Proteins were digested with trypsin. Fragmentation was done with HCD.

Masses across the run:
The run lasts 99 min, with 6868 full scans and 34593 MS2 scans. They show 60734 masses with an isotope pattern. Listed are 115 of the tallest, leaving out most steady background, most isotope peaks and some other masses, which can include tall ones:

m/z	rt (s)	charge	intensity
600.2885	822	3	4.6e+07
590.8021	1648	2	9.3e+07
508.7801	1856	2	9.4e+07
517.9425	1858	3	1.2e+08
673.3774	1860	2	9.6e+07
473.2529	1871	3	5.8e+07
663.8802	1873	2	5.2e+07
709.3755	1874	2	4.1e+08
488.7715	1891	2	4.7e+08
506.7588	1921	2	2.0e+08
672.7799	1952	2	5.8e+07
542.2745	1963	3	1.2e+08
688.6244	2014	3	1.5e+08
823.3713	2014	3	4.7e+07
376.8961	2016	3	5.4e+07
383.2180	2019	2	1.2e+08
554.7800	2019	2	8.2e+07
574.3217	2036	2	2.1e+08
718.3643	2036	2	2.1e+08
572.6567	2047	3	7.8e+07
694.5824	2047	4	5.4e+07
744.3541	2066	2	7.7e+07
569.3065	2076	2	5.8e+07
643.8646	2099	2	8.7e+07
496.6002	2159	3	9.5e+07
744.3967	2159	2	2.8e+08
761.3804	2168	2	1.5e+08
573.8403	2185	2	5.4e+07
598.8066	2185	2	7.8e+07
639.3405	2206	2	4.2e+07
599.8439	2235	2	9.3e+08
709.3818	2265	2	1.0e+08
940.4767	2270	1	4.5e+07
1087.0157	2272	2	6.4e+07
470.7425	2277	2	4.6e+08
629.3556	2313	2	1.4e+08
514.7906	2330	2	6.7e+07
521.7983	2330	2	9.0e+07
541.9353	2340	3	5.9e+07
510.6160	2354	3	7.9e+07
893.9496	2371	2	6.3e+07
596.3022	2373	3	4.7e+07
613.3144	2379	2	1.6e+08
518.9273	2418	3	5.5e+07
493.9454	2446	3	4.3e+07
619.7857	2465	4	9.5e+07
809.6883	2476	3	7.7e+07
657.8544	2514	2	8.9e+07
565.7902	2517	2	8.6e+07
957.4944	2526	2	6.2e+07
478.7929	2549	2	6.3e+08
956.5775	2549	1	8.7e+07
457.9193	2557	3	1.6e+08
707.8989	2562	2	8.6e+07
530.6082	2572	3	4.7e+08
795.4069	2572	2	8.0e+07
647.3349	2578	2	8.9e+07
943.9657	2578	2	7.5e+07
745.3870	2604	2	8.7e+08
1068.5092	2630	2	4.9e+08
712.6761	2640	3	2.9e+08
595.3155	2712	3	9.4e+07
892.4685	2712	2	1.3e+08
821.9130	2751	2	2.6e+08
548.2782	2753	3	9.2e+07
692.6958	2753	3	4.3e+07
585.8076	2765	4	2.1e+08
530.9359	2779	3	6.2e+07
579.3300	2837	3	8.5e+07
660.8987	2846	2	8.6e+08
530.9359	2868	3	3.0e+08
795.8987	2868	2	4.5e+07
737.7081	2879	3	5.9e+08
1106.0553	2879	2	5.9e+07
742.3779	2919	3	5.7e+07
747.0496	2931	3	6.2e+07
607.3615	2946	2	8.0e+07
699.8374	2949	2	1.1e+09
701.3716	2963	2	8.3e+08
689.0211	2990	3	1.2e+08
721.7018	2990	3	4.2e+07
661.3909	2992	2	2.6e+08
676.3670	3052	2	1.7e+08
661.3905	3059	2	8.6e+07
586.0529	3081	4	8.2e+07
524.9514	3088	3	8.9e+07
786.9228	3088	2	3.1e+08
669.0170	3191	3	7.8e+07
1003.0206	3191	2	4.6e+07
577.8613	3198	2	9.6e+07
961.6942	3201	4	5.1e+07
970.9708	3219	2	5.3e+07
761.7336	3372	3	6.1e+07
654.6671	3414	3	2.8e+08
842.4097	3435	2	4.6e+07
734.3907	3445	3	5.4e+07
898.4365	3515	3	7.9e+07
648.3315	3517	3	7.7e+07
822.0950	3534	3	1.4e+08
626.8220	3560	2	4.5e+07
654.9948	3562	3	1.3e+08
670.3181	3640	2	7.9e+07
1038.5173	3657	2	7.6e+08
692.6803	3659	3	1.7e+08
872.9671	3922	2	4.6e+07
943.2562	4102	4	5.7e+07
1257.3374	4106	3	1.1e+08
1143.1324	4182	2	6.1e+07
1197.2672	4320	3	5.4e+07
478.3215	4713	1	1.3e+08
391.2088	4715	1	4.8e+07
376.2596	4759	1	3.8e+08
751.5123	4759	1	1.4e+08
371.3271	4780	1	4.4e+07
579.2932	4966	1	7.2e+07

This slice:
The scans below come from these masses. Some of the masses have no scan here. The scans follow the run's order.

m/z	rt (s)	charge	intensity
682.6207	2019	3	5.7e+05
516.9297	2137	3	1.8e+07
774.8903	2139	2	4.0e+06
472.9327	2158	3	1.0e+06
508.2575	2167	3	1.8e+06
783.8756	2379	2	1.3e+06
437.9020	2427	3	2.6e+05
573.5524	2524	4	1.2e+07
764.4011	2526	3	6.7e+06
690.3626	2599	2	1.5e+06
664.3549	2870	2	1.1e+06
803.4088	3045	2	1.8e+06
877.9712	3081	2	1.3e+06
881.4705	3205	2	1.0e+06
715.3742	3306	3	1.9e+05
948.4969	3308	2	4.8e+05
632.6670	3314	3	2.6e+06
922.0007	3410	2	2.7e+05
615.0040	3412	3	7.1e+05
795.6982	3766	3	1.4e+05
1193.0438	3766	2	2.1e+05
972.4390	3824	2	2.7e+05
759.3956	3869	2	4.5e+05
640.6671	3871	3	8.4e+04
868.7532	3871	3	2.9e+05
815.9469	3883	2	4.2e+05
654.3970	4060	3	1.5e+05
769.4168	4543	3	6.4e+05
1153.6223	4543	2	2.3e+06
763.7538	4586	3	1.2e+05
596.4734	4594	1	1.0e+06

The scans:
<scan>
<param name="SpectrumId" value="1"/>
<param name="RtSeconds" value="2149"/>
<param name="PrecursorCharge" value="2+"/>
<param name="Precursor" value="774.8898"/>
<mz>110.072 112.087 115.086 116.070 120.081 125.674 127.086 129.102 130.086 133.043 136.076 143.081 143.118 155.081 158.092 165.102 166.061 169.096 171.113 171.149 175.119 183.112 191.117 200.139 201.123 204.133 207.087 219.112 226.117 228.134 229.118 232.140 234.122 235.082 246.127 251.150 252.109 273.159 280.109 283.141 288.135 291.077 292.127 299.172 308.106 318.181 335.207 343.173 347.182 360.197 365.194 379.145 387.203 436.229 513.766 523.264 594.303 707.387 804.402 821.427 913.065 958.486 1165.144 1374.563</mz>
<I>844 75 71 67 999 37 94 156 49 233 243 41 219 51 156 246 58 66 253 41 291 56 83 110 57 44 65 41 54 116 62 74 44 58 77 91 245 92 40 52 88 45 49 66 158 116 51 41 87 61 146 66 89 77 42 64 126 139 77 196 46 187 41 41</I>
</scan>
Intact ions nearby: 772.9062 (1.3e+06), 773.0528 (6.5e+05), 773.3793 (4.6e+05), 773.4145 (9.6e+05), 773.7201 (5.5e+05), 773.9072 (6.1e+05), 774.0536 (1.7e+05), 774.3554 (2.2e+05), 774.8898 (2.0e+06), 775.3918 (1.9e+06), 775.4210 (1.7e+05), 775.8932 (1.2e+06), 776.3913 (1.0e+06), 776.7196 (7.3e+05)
Candidates, best first:
1. VAFC(cam)IHNIAYQGR 0.90
2. VAFC(cam)LHNIAYQGR 0.05
The sequence fits with Ile and with Leu.
Annotated peaks (top candidate): immonium F at 120.081, immonium H at 110.072, y1 at 175.119, b2 at 171.113, internal HN at 252.109, immonium Y at 136.076, immonium C(cam) at 133.043, a2 at 143.118, y7 at 821.427, y8 at 958.486, internal FC(cam) at 308.106, y1-17 at 158.092, internal IHN at 365.194, y6 at 707.387, y5 at 594.303, b3 at 318.181, internal NI at 228.134, internal NI-28 at 200.139, internal IH at 251.150, internal AF-28 at 191.117, internal HNIA at 436.229, y7-17 at 804.402, immonium R-17 at 112.087, y2 at 232.140, internal AFC(cam) at 379.145, internal NIA at 299.172, y4 at 523.264, y3 at 360.197, internal YQ at 292.127, b9^2 at 513.766, y3-17 at 343.173, internal AF at 219.112

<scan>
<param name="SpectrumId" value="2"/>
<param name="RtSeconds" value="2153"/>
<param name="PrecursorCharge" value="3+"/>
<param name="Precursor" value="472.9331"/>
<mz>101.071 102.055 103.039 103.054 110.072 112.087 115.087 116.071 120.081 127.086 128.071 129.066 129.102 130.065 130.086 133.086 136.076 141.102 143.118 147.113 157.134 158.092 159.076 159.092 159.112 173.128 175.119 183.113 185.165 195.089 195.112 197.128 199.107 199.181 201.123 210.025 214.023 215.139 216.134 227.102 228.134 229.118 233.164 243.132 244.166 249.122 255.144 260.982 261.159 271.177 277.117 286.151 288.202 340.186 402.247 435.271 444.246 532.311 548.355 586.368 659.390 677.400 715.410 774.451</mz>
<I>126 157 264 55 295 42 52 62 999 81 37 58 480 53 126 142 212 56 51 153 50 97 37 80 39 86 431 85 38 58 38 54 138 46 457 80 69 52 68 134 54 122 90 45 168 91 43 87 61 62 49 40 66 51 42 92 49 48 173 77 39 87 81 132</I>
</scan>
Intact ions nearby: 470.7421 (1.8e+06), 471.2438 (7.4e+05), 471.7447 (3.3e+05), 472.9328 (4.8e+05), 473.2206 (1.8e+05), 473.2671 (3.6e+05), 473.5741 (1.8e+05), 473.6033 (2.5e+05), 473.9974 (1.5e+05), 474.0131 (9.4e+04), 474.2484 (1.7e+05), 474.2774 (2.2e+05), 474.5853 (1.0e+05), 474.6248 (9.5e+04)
Candidates, best first:
1. SKLDAQPELFIR 0.99
Annotated peaks: immonium F at 120.081, y1 at 175.119, y4 at 548.355, immonium E at 102.055, b2-17 at 199.107, y6 at 774.451, immonium Q at 101.071, y1-17 at 158.092, y3 at 435.271, y5 at 677.400, b2 at 216.134, y2 at 288.202, y2-17 at 271.177, internal PEL at 340.186, b4 at 444.246, immonium R-17 at 112.087, y5-18 at 659.390

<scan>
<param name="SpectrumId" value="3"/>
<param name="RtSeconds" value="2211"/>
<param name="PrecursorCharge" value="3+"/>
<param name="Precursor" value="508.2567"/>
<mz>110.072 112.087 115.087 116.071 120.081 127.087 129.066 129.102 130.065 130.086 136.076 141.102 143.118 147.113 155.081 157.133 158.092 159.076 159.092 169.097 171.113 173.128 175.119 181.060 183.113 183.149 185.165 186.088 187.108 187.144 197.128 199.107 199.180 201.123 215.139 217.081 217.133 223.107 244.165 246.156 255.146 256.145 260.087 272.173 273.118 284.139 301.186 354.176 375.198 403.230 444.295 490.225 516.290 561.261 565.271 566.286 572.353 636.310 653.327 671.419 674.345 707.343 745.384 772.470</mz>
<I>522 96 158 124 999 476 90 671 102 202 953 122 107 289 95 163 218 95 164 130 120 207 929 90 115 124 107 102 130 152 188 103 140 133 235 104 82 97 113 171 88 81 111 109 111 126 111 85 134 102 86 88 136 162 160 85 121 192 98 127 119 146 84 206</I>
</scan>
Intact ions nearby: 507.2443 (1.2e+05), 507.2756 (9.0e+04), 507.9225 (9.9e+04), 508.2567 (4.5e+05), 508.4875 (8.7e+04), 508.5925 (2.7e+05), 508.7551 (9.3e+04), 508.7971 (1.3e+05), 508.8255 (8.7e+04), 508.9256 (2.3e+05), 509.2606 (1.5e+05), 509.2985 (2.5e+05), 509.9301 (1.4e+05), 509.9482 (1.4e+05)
Candidates, best first:
1. HAGDLAAAAALADEAR 0.99
Annotated peaks: y1 at 175.119, immonium H at 110.072, y1-17 at 158.092, b7 at 636.310, y2 at 246.156, y5 at 561.261, b6 at 565.271, b8 at 707.343, y3 at 375.198, y6 at 674.345, immonium R-17 at 112.087, y4 at 490.225, b8^2 at 354.176, y7 at 745.384
Further peaks fit a co-eluting peptide: FPTVQGIVR/2 at m/z 508.80, with y4 at 444.295, y5 at 572.353, y6 at 671.419, y7 at 772.470

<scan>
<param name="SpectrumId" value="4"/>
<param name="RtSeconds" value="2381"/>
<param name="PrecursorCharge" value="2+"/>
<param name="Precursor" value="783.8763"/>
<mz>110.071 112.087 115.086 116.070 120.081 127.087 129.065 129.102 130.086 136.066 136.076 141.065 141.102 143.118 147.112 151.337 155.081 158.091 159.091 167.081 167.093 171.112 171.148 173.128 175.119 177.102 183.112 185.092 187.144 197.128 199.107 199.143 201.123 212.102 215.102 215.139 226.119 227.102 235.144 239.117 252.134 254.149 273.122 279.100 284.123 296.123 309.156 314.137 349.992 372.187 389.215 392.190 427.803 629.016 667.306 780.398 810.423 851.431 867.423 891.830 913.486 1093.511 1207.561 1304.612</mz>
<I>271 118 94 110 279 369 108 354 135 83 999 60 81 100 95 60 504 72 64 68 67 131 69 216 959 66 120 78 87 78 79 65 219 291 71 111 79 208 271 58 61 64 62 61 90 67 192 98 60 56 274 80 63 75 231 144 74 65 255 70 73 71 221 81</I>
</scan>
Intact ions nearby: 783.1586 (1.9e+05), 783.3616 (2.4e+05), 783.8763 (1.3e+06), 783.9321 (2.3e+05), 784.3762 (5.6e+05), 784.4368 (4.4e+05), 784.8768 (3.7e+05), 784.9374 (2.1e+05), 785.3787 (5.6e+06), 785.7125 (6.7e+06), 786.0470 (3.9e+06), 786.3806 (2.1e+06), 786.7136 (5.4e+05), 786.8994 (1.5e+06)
Candidates, best first:
1. YVPGGPESIYDVDR 0.99
Annotated peaks: immonium Y at 136.076, y1 at 175.119, internal PGG at 212.102, y3 at 389.215, a2 at 235.144, y7 at 867.423, y5 at 667.306, y11 at 1207.561, internal PGGP at 309.156, y6 at 780.398, immonium R-17 at 112.087, internal PES at 314.137, internal GPE at 284.123, y12 at 1304.612, y1-17 at 158.091, y9 at 1093.511, internal PES-18 at 296.123, internal VPG at 254.149, y2-17 at 273.122, y3-17 at 372.187

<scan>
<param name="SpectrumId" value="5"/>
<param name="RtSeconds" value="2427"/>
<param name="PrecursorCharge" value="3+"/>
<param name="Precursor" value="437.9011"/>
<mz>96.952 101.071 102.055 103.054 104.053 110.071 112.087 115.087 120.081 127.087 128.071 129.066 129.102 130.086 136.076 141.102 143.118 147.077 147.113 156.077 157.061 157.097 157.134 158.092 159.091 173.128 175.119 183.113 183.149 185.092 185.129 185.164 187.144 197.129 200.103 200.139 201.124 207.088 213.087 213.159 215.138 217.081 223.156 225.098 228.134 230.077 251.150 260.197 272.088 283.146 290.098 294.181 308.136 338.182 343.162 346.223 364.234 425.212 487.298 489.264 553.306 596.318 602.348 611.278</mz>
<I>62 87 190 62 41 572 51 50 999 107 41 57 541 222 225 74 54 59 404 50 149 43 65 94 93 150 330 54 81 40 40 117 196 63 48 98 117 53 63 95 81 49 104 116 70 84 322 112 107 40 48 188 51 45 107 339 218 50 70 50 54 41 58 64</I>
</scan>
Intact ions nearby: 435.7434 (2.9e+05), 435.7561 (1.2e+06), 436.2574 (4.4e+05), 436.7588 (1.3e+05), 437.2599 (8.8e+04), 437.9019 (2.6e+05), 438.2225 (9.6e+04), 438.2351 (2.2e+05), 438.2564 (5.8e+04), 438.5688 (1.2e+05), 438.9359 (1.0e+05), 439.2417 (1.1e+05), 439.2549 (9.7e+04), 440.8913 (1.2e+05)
Candidates, best first:
1. HSTVADVINDLK 0.99
Annotated peaks: immonium H at 110.071, y1-18 at 129.102, y1 at 147.113, y1-17 at 130.086, b2 at 225.098, y2 at 260.197, internal IND at 343.162, b6 at 611.278, y5 at 602.348, b2-18 at 207.088, b3-18 at 308.136, b4 at 425.212, y4 at 489.264

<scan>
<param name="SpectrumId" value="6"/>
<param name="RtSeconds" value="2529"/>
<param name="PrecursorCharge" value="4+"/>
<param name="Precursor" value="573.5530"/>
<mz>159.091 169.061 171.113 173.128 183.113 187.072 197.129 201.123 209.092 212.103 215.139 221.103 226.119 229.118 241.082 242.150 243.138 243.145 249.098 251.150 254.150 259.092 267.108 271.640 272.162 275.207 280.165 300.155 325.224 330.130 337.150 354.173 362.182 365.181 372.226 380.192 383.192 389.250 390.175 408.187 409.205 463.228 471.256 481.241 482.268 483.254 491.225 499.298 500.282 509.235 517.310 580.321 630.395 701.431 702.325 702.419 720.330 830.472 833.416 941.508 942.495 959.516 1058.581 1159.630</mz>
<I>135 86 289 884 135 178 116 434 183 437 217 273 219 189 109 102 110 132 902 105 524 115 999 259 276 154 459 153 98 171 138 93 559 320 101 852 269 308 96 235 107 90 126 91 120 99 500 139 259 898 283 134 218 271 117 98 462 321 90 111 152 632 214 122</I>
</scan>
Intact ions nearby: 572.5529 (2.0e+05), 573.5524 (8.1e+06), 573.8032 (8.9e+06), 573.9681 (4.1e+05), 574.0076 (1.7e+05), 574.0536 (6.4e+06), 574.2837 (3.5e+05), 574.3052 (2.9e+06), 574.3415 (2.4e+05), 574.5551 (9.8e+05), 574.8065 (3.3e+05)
Candidates, best first:
1. EHLEPNLEGLTVEEAIQNKK 0.99
Annotated peaks: b2 at 267.108, b2-18 at 249.098, b4 at 509.235, internal TV-28 at 173.128, b3 at 380.192, y8 at 959.516, b3-18 at 362.182, internal GLT-18 at 254.150, b4-18 at 491.225, b6 at 720.330, internal PN at 212.103, internal TV at 201.123, y7 at 830.472, y3 at 389.250, internal GL at 171.113, y4 at 517.310, internal GLT at 272.162, y6 at 701.431, y4-17 at 500.282, y5 at 630.395, internal LT at 215.139, y9 at 1058.581, internal VE at 229.118, internal EG at 187.072, internal EEA at 330.130, y2 at 275.207, internal LEG at 300.155, y8-17 at 942.495, y4-18 at 499.298, internal TV-18 at 183.113, y10^2 at 580.321, internal NK at 243.145, y8-18^2 at 471.256, y10 at 1159.630, b6-18 at 702.325, internal LT-18 at 197.129, internal EE at 259.092, y8-18 at 941.508, internal EE-18 at 241.082, internal HL at 251.150, internal IQ at 242.150, y3-17 at 372.226, a4 at 481.241, b7 at 833.416, internal EG-18 at 169.061

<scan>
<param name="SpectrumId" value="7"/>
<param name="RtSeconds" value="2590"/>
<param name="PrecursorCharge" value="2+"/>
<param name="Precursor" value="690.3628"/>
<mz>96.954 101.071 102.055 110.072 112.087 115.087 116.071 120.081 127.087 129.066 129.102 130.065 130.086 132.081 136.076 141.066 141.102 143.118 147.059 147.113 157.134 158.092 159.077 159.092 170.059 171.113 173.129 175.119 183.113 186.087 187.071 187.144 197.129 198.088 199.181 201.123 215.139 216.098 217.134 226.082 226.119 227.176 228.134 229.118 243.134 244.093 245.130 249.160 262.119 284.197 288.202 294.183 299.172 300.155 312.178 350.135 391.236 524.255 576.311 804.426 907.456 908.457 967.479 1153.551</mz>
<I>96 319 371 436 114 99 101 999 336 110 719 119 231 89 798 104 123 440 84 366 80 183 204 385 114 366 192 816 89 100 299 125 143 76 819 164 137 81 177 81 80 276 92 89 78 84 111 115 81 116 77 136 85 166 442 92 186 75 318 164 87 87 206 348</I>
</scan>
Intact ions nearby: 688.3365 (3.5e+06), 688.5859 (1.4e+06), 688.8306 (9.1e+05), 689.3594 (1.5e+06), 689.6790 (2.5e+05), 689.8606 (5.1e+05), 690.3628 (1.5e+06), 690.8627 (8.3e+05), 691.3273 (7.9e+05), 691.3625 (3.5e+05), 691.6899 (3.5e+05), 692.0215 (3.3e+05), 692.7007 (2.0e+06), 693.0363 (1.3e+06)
Candidates, best first:
1. LLGEYLDNSSIR 0.99
Annotated peaks: a2 at 199.181, y1 at 175.119, immonium Y at 136.076, immonium E at 102.055, y10 at 1153.551, b2 at 227.176, y8 at 967.479, y1-17 at 158.092, internal LGE at 300.155, b3 at 284.197, immonium R-17 at 112.087, internal GEY at 350.135, y2 at 288.202

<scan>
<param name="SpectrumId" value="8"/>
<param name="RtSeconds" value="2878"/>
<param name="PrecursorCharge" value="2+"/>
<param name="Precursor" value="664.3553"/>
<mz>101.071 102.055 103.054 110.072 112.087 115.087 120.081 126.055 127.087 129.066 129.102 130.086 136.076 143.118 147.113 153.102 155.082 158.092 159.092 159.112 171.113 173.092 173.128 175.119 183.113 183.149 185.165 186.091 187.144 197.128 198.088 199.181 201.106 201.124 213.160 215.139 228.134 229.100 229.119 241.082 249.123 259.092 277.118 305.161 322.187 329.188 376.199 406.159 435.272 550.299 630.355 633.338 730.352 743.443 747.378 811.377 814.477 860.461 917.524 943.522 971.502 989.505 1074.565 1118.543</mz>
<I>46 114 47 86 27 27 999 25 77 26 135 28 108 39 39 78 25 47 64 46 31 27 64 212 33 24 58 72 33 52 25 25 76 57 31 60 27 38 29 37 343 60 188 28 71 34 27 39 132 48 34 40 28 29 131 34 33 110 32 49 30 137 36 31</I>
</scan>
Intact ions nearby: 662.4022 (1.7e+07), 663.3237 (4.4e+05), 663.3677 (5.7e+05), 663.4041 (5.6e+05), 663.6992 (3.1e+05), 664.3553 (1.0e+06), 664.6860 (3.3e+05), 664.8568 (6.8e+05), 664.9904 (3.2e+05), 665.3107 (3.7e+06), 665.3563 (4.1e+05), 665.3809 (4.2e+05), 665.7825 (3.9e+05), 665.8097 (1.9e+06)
Candidates, best first:
1. GVPMEALVEQVR 0.90
Annotated peaks: y1 at 175.119, a2 at 129.102, immonium E at 102.055, y8 at 943.522, y1-17 at 158.092, immonium Q at 101.071, y9 at 1074.565, y5 at 630.355, y7 at 814.477, y6 at 743.443, immonium R-17 at 112.087
Further peaks fit a co-eluting peptide: FEELNM(ox)DLFR/2 at m/z 665.31, with b2 at 277.118, y2 at 322.187, b3 at 406.159, y3 at 435.272, y4 at 550.299, y6 at 811.377

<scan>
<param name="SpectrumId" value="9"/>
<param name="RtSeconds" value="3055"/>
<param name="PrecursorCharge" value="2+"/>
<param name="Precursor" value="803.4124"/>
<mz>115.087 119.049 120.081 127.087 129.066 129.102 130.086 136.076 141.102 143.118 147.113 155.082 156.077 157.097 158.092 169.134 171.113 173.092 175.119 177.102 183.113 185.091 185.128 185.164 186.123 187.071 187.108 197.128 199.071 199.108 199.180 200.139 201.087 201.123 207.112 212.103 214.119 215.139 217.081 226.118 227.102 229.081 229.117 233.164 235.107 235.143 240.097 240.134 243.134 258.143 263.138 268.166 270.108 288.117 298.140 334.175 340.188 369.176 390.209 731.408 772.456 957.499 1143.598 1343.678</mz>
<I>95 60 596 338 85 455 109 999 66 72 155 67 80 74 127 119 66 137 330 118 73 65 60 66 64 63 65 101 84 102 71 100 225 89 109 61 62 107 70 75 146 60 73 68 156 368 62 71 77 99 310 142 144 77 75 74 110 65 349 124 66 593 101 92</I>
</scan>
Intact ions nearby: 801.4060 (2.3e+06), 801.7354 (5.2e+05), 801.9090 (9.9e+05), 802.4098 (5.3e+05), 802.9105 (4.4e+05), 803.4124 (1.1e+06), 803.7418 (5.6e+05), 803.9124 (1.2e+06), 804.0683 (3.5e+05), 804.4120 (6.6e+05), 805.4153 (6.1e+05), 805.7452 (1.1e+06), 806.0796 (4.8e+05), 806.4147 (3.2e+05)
Candidates, best first:
1. VYAESVPELLDSAGR 0.99
Annotated peaks: immonium Y at 136.076, y9 at 957.499, a2 at 235.143, y4 at 390.209, y1 at 175.119, b2 at 263.138, internal AES-18 at 270.108, y1-17 at 158.092, y7 at 731.408, internal PEL at 340.188, y11 at 1143.598, y13 at 1343.678, internal AES at 288.117, b3 at 334.175

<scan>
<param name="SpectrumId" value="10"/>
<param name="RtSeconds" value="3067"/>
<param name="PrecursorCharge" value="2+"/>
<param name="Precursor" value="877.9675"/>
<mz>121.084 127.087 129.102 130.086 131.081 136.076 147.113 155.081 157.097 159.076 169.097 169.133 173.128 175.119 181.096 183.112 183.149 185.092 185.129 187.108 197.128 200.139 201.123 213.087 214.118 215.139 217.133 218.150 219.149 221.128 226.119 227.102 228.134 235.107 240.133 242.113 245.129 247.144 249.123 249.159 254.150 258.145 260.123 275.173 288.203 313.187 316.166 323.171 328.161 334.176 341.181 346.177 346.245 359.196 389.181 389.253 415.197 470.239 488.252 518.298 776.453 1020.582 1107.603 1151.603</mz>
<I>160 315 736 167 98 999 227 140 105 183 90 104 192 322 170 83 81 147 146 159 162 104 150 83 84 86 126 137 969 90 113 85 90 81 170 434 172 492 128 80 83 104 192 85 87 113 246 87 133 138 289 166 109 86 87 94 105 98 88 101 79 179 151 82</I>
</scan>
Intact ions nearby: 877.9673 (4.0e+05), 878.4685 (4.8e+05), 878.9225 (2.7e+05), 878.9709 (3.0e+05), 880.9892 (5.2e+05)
Candidates, best first: unidentified

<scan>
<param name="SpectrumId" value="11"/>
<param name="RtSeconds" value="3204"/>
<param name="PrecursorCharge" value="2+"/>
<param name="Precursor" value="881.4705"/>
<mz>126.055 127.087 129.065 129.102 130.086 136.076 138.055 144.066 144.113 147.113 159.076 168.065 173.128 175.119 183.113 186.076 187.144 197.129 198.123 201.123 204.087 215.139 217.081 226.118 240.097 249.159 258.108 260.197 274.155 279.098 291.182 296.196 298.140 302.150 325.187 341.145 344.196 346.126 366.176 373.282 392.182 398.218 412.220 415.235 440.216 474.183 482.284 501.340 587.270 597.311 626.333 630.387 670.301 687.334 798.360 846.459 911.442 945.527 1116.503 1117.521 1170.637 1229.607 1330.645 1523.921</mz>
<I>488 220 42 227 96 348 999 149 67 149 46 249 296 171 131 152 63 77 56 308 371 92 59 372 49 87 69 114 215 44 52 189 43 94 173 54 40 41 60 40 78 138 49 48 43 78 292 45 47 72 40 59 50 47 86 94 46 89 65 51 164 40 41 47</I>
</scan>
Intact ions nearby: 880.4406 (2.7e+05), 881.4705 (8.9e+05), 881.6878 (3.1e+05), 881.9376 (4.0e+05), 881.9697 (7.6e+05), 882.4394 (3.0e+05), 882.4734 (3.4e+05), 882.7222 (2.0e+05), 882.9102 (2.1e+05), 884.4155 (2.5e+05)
Candidates, best first:
1. LSIYDPQVSEEQILK 0.99
Annotated peaks: immonium Y at 136.076, b2 at 201.123, a2 at 173.128, y1-18 at 129.102, b3-18 at 296.196, internal PQV at 325.187, y10 at 1170.637, y1 at 147.113, b2-18 at 183.113, y2 at 260.197, y1-17 at 130.086, y7 at 846.459, y8 at 945.527, internal IYD at 392.182, internal SEEQ at 474.183, y5 at 630.387, internal DPQ at 341.145, internal PQVSEE at 670.301, internal PQVS at 412.220, y4 at 501.340, internal DPQV at 440.216, internal SEE at 346.126, y3 at 373.282

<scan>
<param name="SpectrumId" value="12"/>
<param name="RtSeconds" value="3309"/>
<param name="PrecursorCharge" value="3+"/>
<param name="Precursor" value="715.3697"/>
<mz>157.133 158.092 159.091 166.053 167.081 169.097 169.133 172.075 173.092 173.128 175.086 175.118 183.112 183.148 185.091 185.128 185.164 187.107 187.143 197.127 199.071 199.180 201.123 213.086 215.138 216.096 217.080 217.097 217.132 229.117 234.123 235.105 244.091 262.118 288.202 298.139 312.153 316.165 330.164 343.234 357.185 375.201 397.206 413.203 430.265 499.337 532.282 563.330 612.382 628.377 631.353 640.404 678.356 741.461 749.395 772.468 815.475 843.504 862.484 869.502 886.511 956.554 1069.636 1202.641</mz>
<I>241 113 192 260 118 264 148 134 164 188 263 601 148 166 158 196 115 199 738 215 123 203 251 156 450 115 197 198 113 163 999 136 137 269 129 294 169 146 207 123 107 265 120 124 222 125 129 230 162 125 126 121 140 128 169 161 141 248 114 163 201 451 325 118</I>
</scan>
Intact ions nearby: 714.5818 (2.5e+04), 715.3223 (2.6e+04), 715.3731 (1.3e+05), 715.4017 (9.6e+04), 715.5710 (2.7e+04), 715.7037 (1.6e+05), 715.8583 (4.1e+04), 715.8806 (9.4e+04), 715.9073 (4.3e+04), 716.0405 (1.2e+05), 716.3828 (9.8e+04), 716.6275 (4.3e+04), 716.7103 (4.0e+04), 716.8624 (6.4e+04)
Candidates, best first:
1. NFLAGDEDNVISQIQ(deam)RPVK 0.70
Annotated peaks: a2 at 234.123, y8 at 956.554, y9 at 1069.636, b2 at 262.118, b3 at 375.201, internal AGD at 244.091, y6 at 741.461, y4 at 499.337, y5 at 628.377, y3 at 343.234

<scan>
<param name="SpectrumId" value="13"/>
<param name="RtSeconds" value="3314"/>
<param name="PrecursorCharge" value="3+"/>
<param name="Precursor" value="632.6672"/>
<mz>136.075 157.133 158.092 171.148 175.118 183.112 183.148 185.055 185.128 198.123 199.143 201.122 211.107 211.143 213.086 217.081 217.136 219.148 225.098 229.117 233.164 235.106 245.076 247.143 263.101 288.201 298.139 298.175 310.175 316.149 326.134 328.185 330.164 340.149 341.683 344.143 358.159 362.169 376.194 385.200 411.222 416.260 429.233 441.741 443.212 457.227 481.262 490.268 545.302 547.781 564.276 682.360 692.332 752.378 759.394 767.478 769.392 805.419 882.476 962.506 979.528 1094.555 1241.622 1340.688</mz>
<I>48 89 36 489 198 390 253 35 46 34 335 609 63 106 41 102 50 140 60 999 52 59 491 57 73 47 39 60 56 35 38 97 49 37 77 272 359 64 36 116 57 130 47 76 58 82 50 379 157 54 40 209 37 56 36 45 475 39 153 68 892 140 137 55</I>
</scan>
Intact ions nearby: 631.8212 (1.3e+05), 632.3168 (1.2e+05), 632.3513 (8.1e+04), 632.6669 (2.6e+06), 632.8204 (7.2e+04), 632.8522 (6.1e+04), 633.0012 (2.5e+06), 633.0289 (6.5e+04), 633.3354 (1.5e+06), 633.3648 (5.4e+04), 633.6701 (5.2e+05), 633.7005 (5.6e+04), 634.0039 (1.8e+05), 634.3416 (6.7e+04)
Candidates, best first:
1. LDEVVVFDPLSHEQLR 0.99
Annotated peaks: b2 at 229.117, y8 at 979.528, a2 at 201.122, internal DE at 245.076, internal VV-28 at 171.148, y6 at 769.392, y8^2 at 490.268, b3 at 358.159, internal VV at 199.143, internal DEV at 344.143, internal PL-28 at 183.148, y5 at 682.360, y1 at 175.118, y4 at 545.302, y7 at 882.476, y9 at 1094.555, internal VF-28 at 219.148, y10 at 1241.622, y3 at 416.260, y6^2 at 385.200, internal PL at 211.143, internal DE-28 at 217.081, internal EVV at 328.185, b4 at 457.227, y5^2 at 341.683, y7^2 at 441.741, internal FD at 263.101, y8-17 at 962.506, internal VFD at 362.169, b2-18 at 211.107, internal SH at 225.098, internal PLS at 298.175, internal FD-28 at 235.106, internal DEVV at 443.212, internal VF at 247.143, internal EVV-18 at 310.175, y11 at 1340.688, y9^2 at 547.781, y8-18^2 at 481.262, a3 at 330.164, a4 at 429.233, y2 at 288.201, internal DP at 213.086, internal PLSHE at 564.276, internal DEV-18 at 326.134, internal PLSHEQ at 692.332, b3-18 at 340.149, y6-18^2 at 376.194, y1-17 at 158.092

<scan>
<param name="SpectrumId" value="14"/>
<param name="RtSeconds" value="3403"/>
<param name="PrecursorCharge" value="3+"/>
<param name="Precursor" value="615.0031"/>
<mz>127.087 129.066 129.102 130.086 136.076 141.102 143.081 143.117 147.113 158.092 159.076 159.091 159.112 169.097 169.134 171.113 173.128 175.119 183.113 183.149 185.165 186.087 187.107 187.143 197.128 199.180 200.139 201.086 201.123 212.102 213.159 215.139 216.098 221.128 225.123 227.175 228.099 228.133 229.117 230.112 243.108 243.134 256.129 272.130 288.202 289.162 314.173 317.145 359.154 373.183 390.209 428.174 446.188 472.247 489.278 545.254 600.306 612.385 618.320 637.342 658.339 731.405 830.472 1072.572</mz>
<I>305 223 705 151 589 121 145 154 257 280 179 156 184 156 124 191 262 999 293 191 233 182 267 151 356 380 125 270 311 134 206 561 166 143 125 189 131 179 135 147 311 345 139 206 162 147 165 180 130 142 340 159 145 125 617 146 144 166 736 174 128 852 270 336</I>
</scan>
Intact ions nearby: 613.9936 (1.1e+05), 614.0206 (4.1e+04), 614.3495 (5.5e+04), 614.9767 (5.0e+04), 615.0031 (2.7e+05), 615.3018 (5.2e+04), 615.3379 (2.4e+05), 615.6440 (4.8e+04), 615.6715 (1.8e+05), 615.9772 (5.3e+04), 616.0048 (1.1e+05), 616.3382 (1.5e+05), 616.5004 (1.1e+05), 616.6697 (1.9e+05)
Candidates, best first:
1. VSSAAEIIGGQVLEVTNR 0.99
Annotated peaks: y1 at 175.119, y6 at 731.405, y5 at 618.320, y4 at 489.278, y3 at 390.209, y10 at 1072.572, internal GGQ at 243.108, y1-17 at 158.092, y7 at 830.472, b2 at 187.107, a2 at 159.112, internal SSAA at 317.145, internal IGG at 228.133, internal AEI at 314.173, b2-18 at 169.097, y2 at 289.162, internal SAA at 230.112, b6 at 545.254, y5-18 at 600.306, y3-17 at 373.183, b3-18 at 256.129, internal SAA-18 at 212.102, internal SAAE at 359.154, b7 at 658.339, y4-17 at 472.247

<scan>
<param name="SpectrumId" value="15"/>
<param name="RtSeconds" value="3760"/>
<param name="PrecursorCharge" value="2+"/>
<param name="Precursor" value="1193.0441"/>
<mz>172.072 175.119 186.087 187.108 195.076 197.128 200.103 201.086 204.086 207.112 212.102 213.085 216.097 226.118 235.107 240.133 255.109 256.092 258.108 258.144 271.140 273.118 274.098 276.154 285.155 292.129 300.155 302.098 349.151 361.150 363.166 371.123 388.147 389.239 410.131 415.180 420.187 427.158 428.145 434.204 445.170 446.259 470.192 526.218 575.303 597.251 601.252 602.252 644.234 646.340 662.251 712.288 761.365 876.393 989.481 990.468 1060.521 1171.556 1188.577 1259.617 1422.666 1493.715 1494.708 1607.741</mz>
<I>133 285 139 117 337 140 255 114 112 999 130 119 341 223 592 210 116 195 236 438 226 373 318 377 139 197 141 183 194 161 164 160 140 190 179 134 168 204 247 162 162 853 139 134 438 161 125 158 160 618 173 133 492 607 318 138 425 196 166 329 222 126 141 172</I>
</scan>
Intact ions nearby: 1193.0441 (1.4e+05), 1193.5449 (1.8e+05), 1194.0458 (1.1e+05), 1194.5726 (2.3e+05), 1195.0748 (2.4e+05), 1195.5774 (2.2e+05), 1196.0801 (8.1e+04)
Candidates, best first:
1. SFGNTGDVNAYAQAIDDAEGLEK 0.99
Annotated peaks: a2 at 207.112, y4 at 446.259, y6 at 646.340, y8 at 876.393, b2 at 235.107, y7 at 761.365, y2-18 at 258.144, y5 at 575.303, y10 at 1060.521, y2 at 276.154, internal GNT at 273.118, internal NT at 216.097, y12 at 1259.617, y9 at 989.481, internal AQ at 200.103, internal AEG at 258.108, internal AQA at 271.140, y13 at 1422.666, b3 at 292.129, y11-17 at 1171.556, internal NAY at 349.151, y3 at 389.239, internal DDA at 302.098, b7-17 at 662.251, y15 at 1607.741, internal FGNT at 420.187, y11 at 1188.577, internal YAQ at 363.166, internal AYAQ at 434.204, internal AID at 300.155, y14+i at 1494.708, internal NTGD at 388.147, internal VNA at 285.155, internal NA at 186.087, y19^2 at 990.468, internal AIDD at 415.180, internal GN at 172.072, y14 at 1493.715, internal GNT-18 at 255.109, internal AE at 201.086

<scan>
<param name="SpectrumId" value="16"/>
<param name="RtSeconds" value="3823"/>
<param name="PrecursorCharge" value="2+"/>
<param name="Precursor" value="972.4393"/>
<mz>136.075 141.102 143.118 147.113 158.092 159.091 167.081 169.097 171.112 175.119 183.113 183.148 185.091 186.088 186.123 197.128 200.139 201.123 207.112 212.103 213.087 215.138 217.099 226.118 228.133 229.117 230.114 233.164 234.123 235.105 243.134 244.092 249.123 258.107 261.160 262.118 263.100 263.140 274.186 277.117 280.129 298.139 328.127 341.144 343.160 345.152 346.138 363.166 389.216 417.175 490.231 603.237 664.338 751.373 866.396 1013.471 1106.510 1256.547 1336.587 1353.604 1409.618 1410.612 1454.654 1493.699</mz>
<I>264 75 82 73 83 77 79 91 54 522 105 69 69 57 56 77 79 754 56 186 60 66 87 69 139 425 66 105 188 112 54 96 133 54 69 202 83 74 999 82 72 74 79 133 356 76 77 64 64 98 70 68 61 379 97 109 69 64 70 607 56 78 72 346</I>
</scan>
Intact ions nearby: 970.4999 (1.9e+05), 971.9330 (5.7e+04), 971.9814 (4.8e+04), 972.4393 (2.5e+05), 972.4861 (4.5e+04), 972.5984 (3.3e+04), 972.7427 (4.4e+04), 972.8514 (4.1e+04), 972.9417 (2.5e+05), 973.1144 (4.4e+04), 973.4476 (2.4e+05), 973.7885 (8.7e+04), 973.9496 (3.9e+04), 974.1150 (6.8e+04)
Candidates, best first:
1. DLNFTPNEFDSFQDVR 0.99
Annotated peaks: y2 at 274.186, a2 at 201.123, y11 at 1353.604, y1 at 175.119, b2 at 229.117, y6 at 751.373, b3 at 343.160, internal NF at 262.118, internal NF-28 at 234.123, internal PN at 212.103, internal LN at 228.133, internal PNE at 341.144, internal FT at 249.123, internal SF at 235.105, y8 at 1013.471, y7 at 866.396, internal NE at 244.092, internal SF-18 at 217.099, y1-17 at 158.092, internal FD at 263.100, internal EF at 277.117, internal LN-28 at 200.139, internal NFT-18 at 345.152, y12 at 1454.654, y11-17 at 1336.587, b4 at 490.231, internal PNEFD at 603.237, internal NFT at 363.166, y10 at 1256.547, y3 at 389.216, y5 at 664.338, internal SF-28 at 207.112

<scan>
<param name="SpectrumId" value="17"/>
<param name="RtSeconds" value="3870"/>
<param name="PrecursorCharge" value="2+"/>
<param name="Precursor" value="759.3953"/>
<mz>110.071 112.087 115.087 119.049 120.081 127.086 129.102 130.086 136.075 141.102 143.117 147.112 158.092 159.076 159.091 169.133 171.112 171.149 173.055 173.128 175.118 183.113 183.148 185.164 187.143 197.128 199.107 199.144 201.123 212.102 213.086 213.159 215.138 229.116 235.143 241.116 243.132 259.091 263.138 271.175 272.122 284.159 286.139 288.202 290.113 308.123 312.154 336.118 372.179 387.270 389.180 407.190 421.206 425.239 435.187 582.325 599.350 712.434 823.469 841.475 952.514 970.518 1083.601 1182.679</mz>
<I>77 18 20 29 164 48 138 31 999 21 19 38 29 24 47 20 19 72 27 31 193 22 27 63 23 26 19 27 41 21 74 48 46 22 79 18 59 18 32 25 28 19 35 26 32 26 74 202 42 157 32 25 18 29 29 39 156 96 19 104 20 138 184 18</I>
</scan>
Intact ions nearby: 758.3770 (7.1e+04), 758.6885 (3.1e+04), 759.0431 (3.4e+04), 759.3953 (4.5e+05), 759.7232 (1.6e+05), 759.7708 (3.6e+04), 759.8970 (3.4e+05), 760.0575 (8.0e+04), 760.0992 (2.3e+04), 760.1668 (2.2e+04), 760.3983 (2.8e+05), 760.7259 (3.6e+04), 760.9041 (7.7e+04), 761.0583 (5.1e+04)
Candidates, best first:
1. GDYVLEELPDVLR 0.99
Annotated peaks: immonium Y at 136.075, b3 at 336.118, y1 at 175.118, y9 at 1083.601, y3 at 387.270, y5 at 599.350, y8 at 970.518, y7 at 841.475, y6 at 712.434, internal YV-28 at 235.143, internal PDV at 312.154, internal PD at 213.086, internal VL-28 at 185.164, internal LE at 243.132, internal VL at 213.159, internal LE-28 at 215.138, y5-17 at 582.325, internal YV at 263.138, y1-17 at 158.092, b4 at 435.187, internal LPDV at 425.239, b2 at 173.055, y2 at 288.202, a3 at 308.123, y2-17 at 271.175, a4 at 407.190, y8-18 at 952.514, y7-18 at 823.469, immonium R-17 at 112.087, internal EE at 259.091, y10 at 1182.679

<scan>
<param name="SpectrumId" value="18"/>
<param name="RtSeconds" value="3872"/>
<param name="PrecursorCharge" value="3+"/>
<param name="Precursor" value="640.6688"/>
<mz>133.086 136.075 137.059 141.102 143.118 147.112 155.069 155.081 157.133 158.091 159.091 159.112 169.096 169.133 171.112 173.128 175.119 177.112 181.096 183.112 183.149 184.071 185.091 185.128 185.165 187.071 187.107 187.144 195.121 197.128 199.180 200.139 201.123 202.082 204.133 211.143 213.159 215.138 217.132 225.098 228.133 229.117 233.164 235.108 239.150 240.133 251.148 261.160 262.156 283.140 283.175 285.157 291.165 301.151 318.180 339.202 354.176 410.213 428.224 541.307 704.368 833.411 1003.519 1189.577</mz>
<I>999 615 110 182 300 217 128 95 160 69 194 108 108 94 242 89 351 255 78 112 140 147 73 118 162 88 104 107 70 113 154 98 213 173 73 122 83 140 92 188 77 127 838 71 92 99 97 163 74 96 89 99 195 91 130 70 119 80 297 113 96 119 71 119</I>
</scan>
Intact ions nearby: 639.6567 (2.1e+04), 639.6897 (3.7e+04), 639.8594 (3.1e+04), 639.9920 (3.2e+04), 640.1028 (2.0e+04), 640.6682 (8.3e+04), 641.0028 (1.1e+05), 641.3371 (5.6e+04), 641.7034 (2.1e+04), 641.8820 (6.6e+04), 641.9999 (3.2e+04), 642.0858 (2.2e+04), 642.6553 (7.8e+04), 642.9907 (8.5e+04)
Candidates, best first:
1. FIGLNSVADAVEYLHSGK 0.99
Annotated peaks: a2 at 233.164, immonium Y at 136.075, y4 at 428.224, y1 at 147.112, y3 at 291.165, b2 at 261.160, b3 at 318.180, y11 at 1189.577, y7 at 833.411, y5 at 541.307, y2-17 at 187.107, internal GLN at 285.157, internal NSV-18 at 283.140, y6 at 704.368, internal NSV at 301.151, y4-18 at 410.213, y2 at 204.133, y9 at 1003.519

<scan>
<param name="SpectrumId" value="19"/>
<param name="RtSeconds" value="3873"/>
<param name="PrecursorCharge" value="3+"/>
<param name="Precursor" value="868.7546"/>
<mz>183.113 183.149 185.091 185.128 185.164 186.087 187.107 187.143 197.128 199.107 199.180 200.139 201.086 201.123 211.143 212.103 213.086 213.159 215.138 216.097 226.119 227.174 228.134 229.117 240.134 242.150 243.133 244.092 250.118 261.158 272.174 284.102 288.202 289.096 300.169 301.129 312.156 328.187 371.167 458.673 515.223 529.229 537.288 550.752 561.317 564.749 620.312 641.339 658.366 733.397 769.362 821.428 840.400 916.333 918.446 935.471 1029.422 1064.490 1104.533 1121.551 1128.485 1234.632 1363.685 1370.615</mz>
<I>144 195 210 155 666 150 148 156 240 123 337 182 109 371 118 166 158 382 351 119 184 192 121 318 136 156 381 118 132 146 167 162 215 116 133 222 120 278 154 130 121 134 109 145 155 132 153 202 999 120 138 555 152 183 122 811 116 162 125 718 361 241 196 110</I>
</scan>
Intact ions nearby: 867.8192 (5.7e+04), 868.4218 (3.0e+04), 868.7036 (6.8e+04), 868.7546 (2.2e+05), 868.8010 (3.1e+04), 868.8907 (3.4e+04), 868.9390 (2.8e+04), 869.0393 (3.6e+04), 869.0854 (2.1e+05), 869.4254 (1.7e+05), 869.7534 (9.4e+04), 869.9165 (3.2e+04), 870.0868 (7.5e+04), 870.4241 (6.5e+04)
Candidates, best first:
1. LVSM(ox)GHQAC(cam)GALELWNYPSWLR 0.99
Annotated peaks: y5 at 658.366, y7 at 935.471, y8 at 1121.551, a2 at 185.164, y6 at 821.428, b2 at 213.159, internal LE at 243.133, b11 at 1128.485, internal LE-28 at 215.138, y9 at 1234.632, internal WN at 301.129, y2 at 288.202, internal PS at 185.091, y5-17 at 641.339, y10 at 1363.685, internal LW-28 at 272.174, b11-64 at 1064.490, internal GAL at 242.150, y4 at 561.317, internal AL at 185.128, b8 at 840.400, internal VS at 187.107, b7 at 769.362, b10^2 at 529.229, internal LW at 300.169, b11^2 at 564.749, y8-17 at 1104.533, y15^2 at 918.446, internal AC(cam)G at 289.096, b13 at 1370.615

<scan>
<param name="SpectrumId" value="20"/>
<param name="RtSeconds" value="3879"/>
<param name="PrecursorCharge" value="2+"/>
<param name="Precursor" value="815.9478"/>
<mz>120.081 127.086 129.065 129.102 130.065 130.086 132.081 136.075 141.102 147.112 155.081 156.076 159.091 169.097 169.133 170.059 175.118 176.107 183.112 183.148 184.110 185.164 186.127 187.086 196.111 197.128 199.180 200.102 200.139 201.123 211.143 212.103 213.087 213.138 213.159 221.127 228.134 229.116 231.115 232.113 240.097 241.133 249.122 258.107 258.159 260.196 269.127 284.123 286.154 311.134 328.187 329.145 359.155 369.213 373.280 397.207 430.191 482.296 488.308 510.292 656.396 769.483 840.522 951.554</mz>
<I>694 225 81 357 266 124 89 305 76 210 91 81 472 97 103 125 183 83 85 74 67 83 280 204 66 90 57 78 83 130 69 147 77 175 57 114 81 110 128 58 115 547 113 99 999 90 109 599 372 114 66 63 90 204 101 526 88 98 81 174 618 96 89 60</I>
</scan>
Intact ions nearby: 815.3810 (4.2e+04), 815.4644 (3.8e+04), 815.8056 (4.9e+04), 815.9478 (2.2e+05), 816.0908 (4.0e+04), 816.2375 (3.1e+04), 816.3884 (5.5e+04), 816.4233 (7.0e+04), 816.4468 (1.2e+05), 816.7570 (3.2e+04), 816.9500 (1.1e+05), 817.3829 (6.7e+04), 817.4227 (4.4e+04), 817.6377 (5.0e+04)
Candidates, best first:
1. WVFTEQALPADLIK 0.98
Annotated peaks: a2 at 258.159, immonium F at 120.081, y6 at 656.396, internal PAD at 284.123, internal LPAD at 397.207, immonium W at 159.091, b2 at 286.154, y1-18 at 129.102, y1 at 147.112, internal PADLI at 510.292, y1-17 at 130.086, internal EQA-18 at 311.134, y3 at 373.280, y7 at 769.483, internal TEQ at 359.155, y2 at 260.196, y8 at 840.522, internal TEQA at 430.191, y4 at 488.308, internal EQA at 329.145, y9-17 at 951.554

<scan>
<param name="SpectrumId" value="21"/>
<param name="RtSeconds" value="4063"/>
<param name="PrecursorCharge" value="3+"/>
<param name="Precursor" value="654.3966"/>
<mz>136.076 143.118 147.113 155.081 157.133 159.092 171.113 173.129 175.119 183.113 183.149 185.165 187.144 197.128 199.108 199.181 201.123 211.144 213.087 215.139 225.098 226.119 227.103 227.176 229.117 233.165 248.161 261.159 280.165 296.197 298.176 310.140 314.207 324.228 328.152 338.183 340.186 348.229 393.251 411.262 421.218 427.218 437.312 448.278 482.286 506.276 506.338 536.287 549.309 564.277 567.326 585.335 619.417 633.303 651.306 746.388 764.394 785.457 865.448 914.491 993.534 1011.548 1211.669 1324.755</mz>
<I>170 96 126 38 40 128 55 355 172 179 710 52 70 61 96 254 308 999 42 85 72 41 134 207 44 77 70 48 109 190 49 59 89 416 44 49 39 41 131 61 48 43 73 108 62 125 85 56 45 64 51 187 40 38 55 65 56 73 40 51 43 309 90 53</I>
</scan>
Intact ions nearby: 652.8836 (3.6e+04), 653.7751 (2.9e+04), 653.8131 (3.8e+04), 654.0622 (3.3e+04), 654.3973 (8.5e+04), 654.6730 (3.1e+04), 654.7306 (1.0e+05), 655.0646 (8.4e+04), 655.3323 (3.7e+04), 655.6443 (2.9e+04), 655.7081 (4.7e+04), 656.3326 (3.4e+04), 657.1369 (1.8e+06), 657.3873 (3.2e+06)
Candidates, best first:
1. ISIPLILSLPETVHSLTK 0.99
Annotated peaks: internal IPL at 324.228, a2 at 173.129, y9 at 1011.548, b2 at 201.123, b3-18 at 296.197, y5 at 585.335, b2-18 at 183.113, b4-18 at 393.251, y1 at 147.113, y9^2 at 506.276, internal SIP-18 at 280.165, y4 at 448.278, y11 at 1211.669, b3 at 314.207, b5-18 at 506.338, y7 at 785.457, internal IPLI at 437.312, y2 at 248.161, internal PETVH at 564.277, b4 at 411.262, internal PET-18 at 310.140, internal PETVHS at 651.306, y12 at 1324.755, y5-18 at 567.326, y8 at 914.491, internal SIP at 298.176, internal TVH at 338.183, internal PET at 328.152, internal SLPE at 427.218, y9-18 at 993.534, b6-18 at 619.417, internal LPE at 340.186

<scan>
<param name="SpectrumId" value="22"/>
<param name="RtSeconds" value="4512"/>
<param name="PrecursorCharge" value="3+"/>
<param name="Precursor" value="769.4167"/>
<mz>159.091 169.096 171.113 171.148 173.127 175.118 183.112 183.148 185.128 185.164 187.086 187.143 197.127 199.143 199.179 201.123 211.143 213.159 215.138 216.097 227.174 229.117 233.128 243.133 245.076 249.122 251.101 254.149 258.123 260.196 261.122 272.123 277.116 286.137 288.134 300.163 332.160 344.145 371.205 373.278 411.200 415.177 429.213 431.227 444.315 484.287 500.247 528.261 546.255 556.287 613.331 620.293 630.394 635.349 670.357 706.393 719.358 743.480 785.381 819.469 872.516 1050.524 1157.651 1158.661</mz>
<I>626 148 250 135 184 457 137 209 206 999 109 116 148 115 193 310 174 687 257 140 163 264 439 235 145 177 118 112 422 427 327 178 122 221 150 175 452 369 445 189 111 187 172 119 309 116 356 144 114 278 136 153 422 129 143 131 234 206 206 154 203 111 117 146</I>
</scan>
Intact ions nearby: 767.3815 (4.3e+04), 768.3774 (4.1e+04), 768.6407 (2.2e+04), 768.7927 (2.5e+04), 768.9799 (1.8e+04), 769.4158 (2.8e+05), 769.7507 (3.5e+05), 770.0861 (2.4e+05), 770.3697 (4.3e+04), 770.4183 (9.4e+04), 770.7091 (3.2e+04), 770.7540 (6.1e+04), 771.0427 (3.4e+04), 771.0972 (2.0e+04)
Candidates, best first:
1. LVVEDYPYAVDGLEIWAIIK 0.99
Annotated peaks: a2 at 185.164, b2 at 213.159, immonium W at 159.091, internal PYA at 332.160, internal IWA at 371.205, y2 at 260.196, y5 at 630.394, internal VED at 344.145, internal EIWA at 500.247, y4 at 444.315, b6 at 719.358, internal AVD at 286.137, y6 at 743.480, y7 at 872.516, y3 at 373.278, internal DGLE at 415.177, internal VDG at 272.123, internal EIW at 429.213, y10+i at 1158.661, internal PYAV at 431.227, y10 at 1157.651, internal IWAI at 484.287, y3^2 at 187.143, internal PYAVD at 546.255, internal EIW-18 at 411.200

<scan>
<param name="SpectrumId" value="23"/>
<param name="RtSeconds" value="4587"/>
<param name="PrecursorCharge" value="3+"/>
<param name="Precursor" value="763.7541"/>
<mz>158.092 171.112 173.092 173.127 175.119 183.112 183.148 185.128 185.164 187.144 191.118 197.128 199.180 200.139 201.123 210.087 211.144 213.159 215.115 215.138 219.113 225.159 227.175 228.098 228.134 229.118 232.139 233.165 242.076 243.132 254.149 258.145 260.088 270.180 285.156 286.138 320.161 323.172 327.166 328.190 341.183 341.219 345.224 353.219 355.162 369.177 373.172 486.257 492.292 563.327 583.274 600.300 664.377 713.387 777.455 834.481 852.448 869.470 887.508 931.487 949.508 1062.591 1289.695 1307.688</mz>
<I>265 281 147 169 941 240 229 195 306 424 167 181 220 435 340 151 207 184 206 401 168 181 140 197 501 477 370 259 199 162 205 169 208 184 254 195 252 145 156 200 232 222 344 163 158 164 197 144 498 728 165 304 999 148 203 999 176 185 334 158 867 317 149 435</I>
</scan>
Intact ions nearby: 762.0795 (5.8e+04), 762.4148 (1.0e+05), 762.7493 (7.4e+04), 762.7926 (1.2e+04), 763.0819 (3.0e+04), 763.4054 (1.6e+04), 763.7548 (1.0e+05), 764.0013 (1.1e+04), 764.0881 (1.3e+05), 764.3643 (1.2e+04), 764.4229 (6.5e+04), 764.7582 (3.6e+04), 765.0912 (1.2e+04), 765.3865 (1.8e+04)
Candidates, best first:
1. GVIDSGINIIGSTLDGLTAFLGR 0.99
Annotated peaks: y8 at 834.481, y6 at 664.377, y1 at 175.119, y9 at 949.508, y5 at 563.327, internal IN at 228.134, y4 at 492.292, internal ID at 229.118, y13 at 1307.688, internal IN-28 at 200.139, internal TL-28 at 187.144, internal TL at 215.138, y2 at 232.139, y3 at 345.224, internal ID-28 at 201.123, y10 at 1062.591, internal VI-28 at 185.164, internal GI at 171.112, y1-17 at 158.092, internal GIN at 285.156, internal TAF at 320.161, internal INI at 341.219, internal II-28 at 199.180, internal DSG at 260.088, y2-17 at 215.115, y7 at 777.455, internal DSG-18 at 242.076, internal IDSG at 373.172, internal LDG at 286.138, b9 at 869.470, b3 at 270.180, internal VI at 213.159, internal TL-18 at 197.128, b9-17 at 852.448, internal SGI at 258.145, internal AF at 219.113, internal AF-28 at 191.118, internal TA at 173.092, internal II at 227.175

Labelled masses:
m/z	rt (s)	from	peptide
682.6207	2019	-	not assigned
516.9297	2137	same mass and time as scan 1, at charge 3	VAFC(cam)IHNIAYQGR
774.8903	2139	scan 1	VAFC(cam)IHNIAYQGR
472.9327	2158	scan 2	SKLDAQPELFIR
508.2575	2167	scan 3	HAGDLAAAAALADEAR
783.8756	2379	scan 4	YVPGGPESIYDVDR
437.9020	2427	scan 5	HSTVADVINDLK
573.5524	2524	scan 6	EHLEPNLEGLTVEEAIQNKK
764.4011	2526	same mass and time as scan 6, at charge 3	EHLEPNLEGLTVEEAIQNKK
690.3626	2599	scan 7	LLGEYLDNSSIR
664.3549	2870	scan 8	GVPMEALVEQVR
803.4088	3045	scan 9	VYAESVPELLDSAGR
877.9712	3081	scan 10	not assigned
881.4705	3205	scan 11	LSIYDPQVSEEQILK
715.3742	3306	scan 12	NFLAGDEDNVISQIQ(deam)RPVK (uncertain)
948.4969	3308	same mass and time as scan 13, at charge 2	LDEVVVFDPLSHEQLR
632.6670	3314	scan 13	LDEVVVFDPLSHEQLR
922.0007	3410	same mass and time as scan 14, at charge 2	VSSAAEIIGGQVLEVTNR
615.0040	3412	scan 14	VSSAAEIIGGQVLEVTNR
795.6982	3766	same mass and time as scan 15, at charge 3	SFGNTGDVNAYAQAIDDAEGLEK
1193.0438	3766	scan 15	SFGNTGDVNAYAQAIDDAEGLEK
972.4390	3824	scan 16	DLNFTPNEFDSFQDVR
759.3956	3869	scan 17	GDYVLEELPDVLR
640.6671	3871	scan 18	FIGLNSVADAVEYLHSGK
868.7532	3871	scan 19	LVSM(ox)GHQAC(cam)GALELWNYPSWLR
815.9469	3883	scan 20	WVFTEQALPADLIK
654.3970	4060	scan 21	ISIPLILSLPETVHSLTK
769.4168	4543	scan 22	LVVEDYPYAVDGLEIWAIIK
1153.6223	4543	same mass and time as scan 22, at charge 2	LVVEDYPYAVDGLEIWAIIK
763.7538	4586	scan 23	GVIDSGINIIGSTLDGLTAFLGR
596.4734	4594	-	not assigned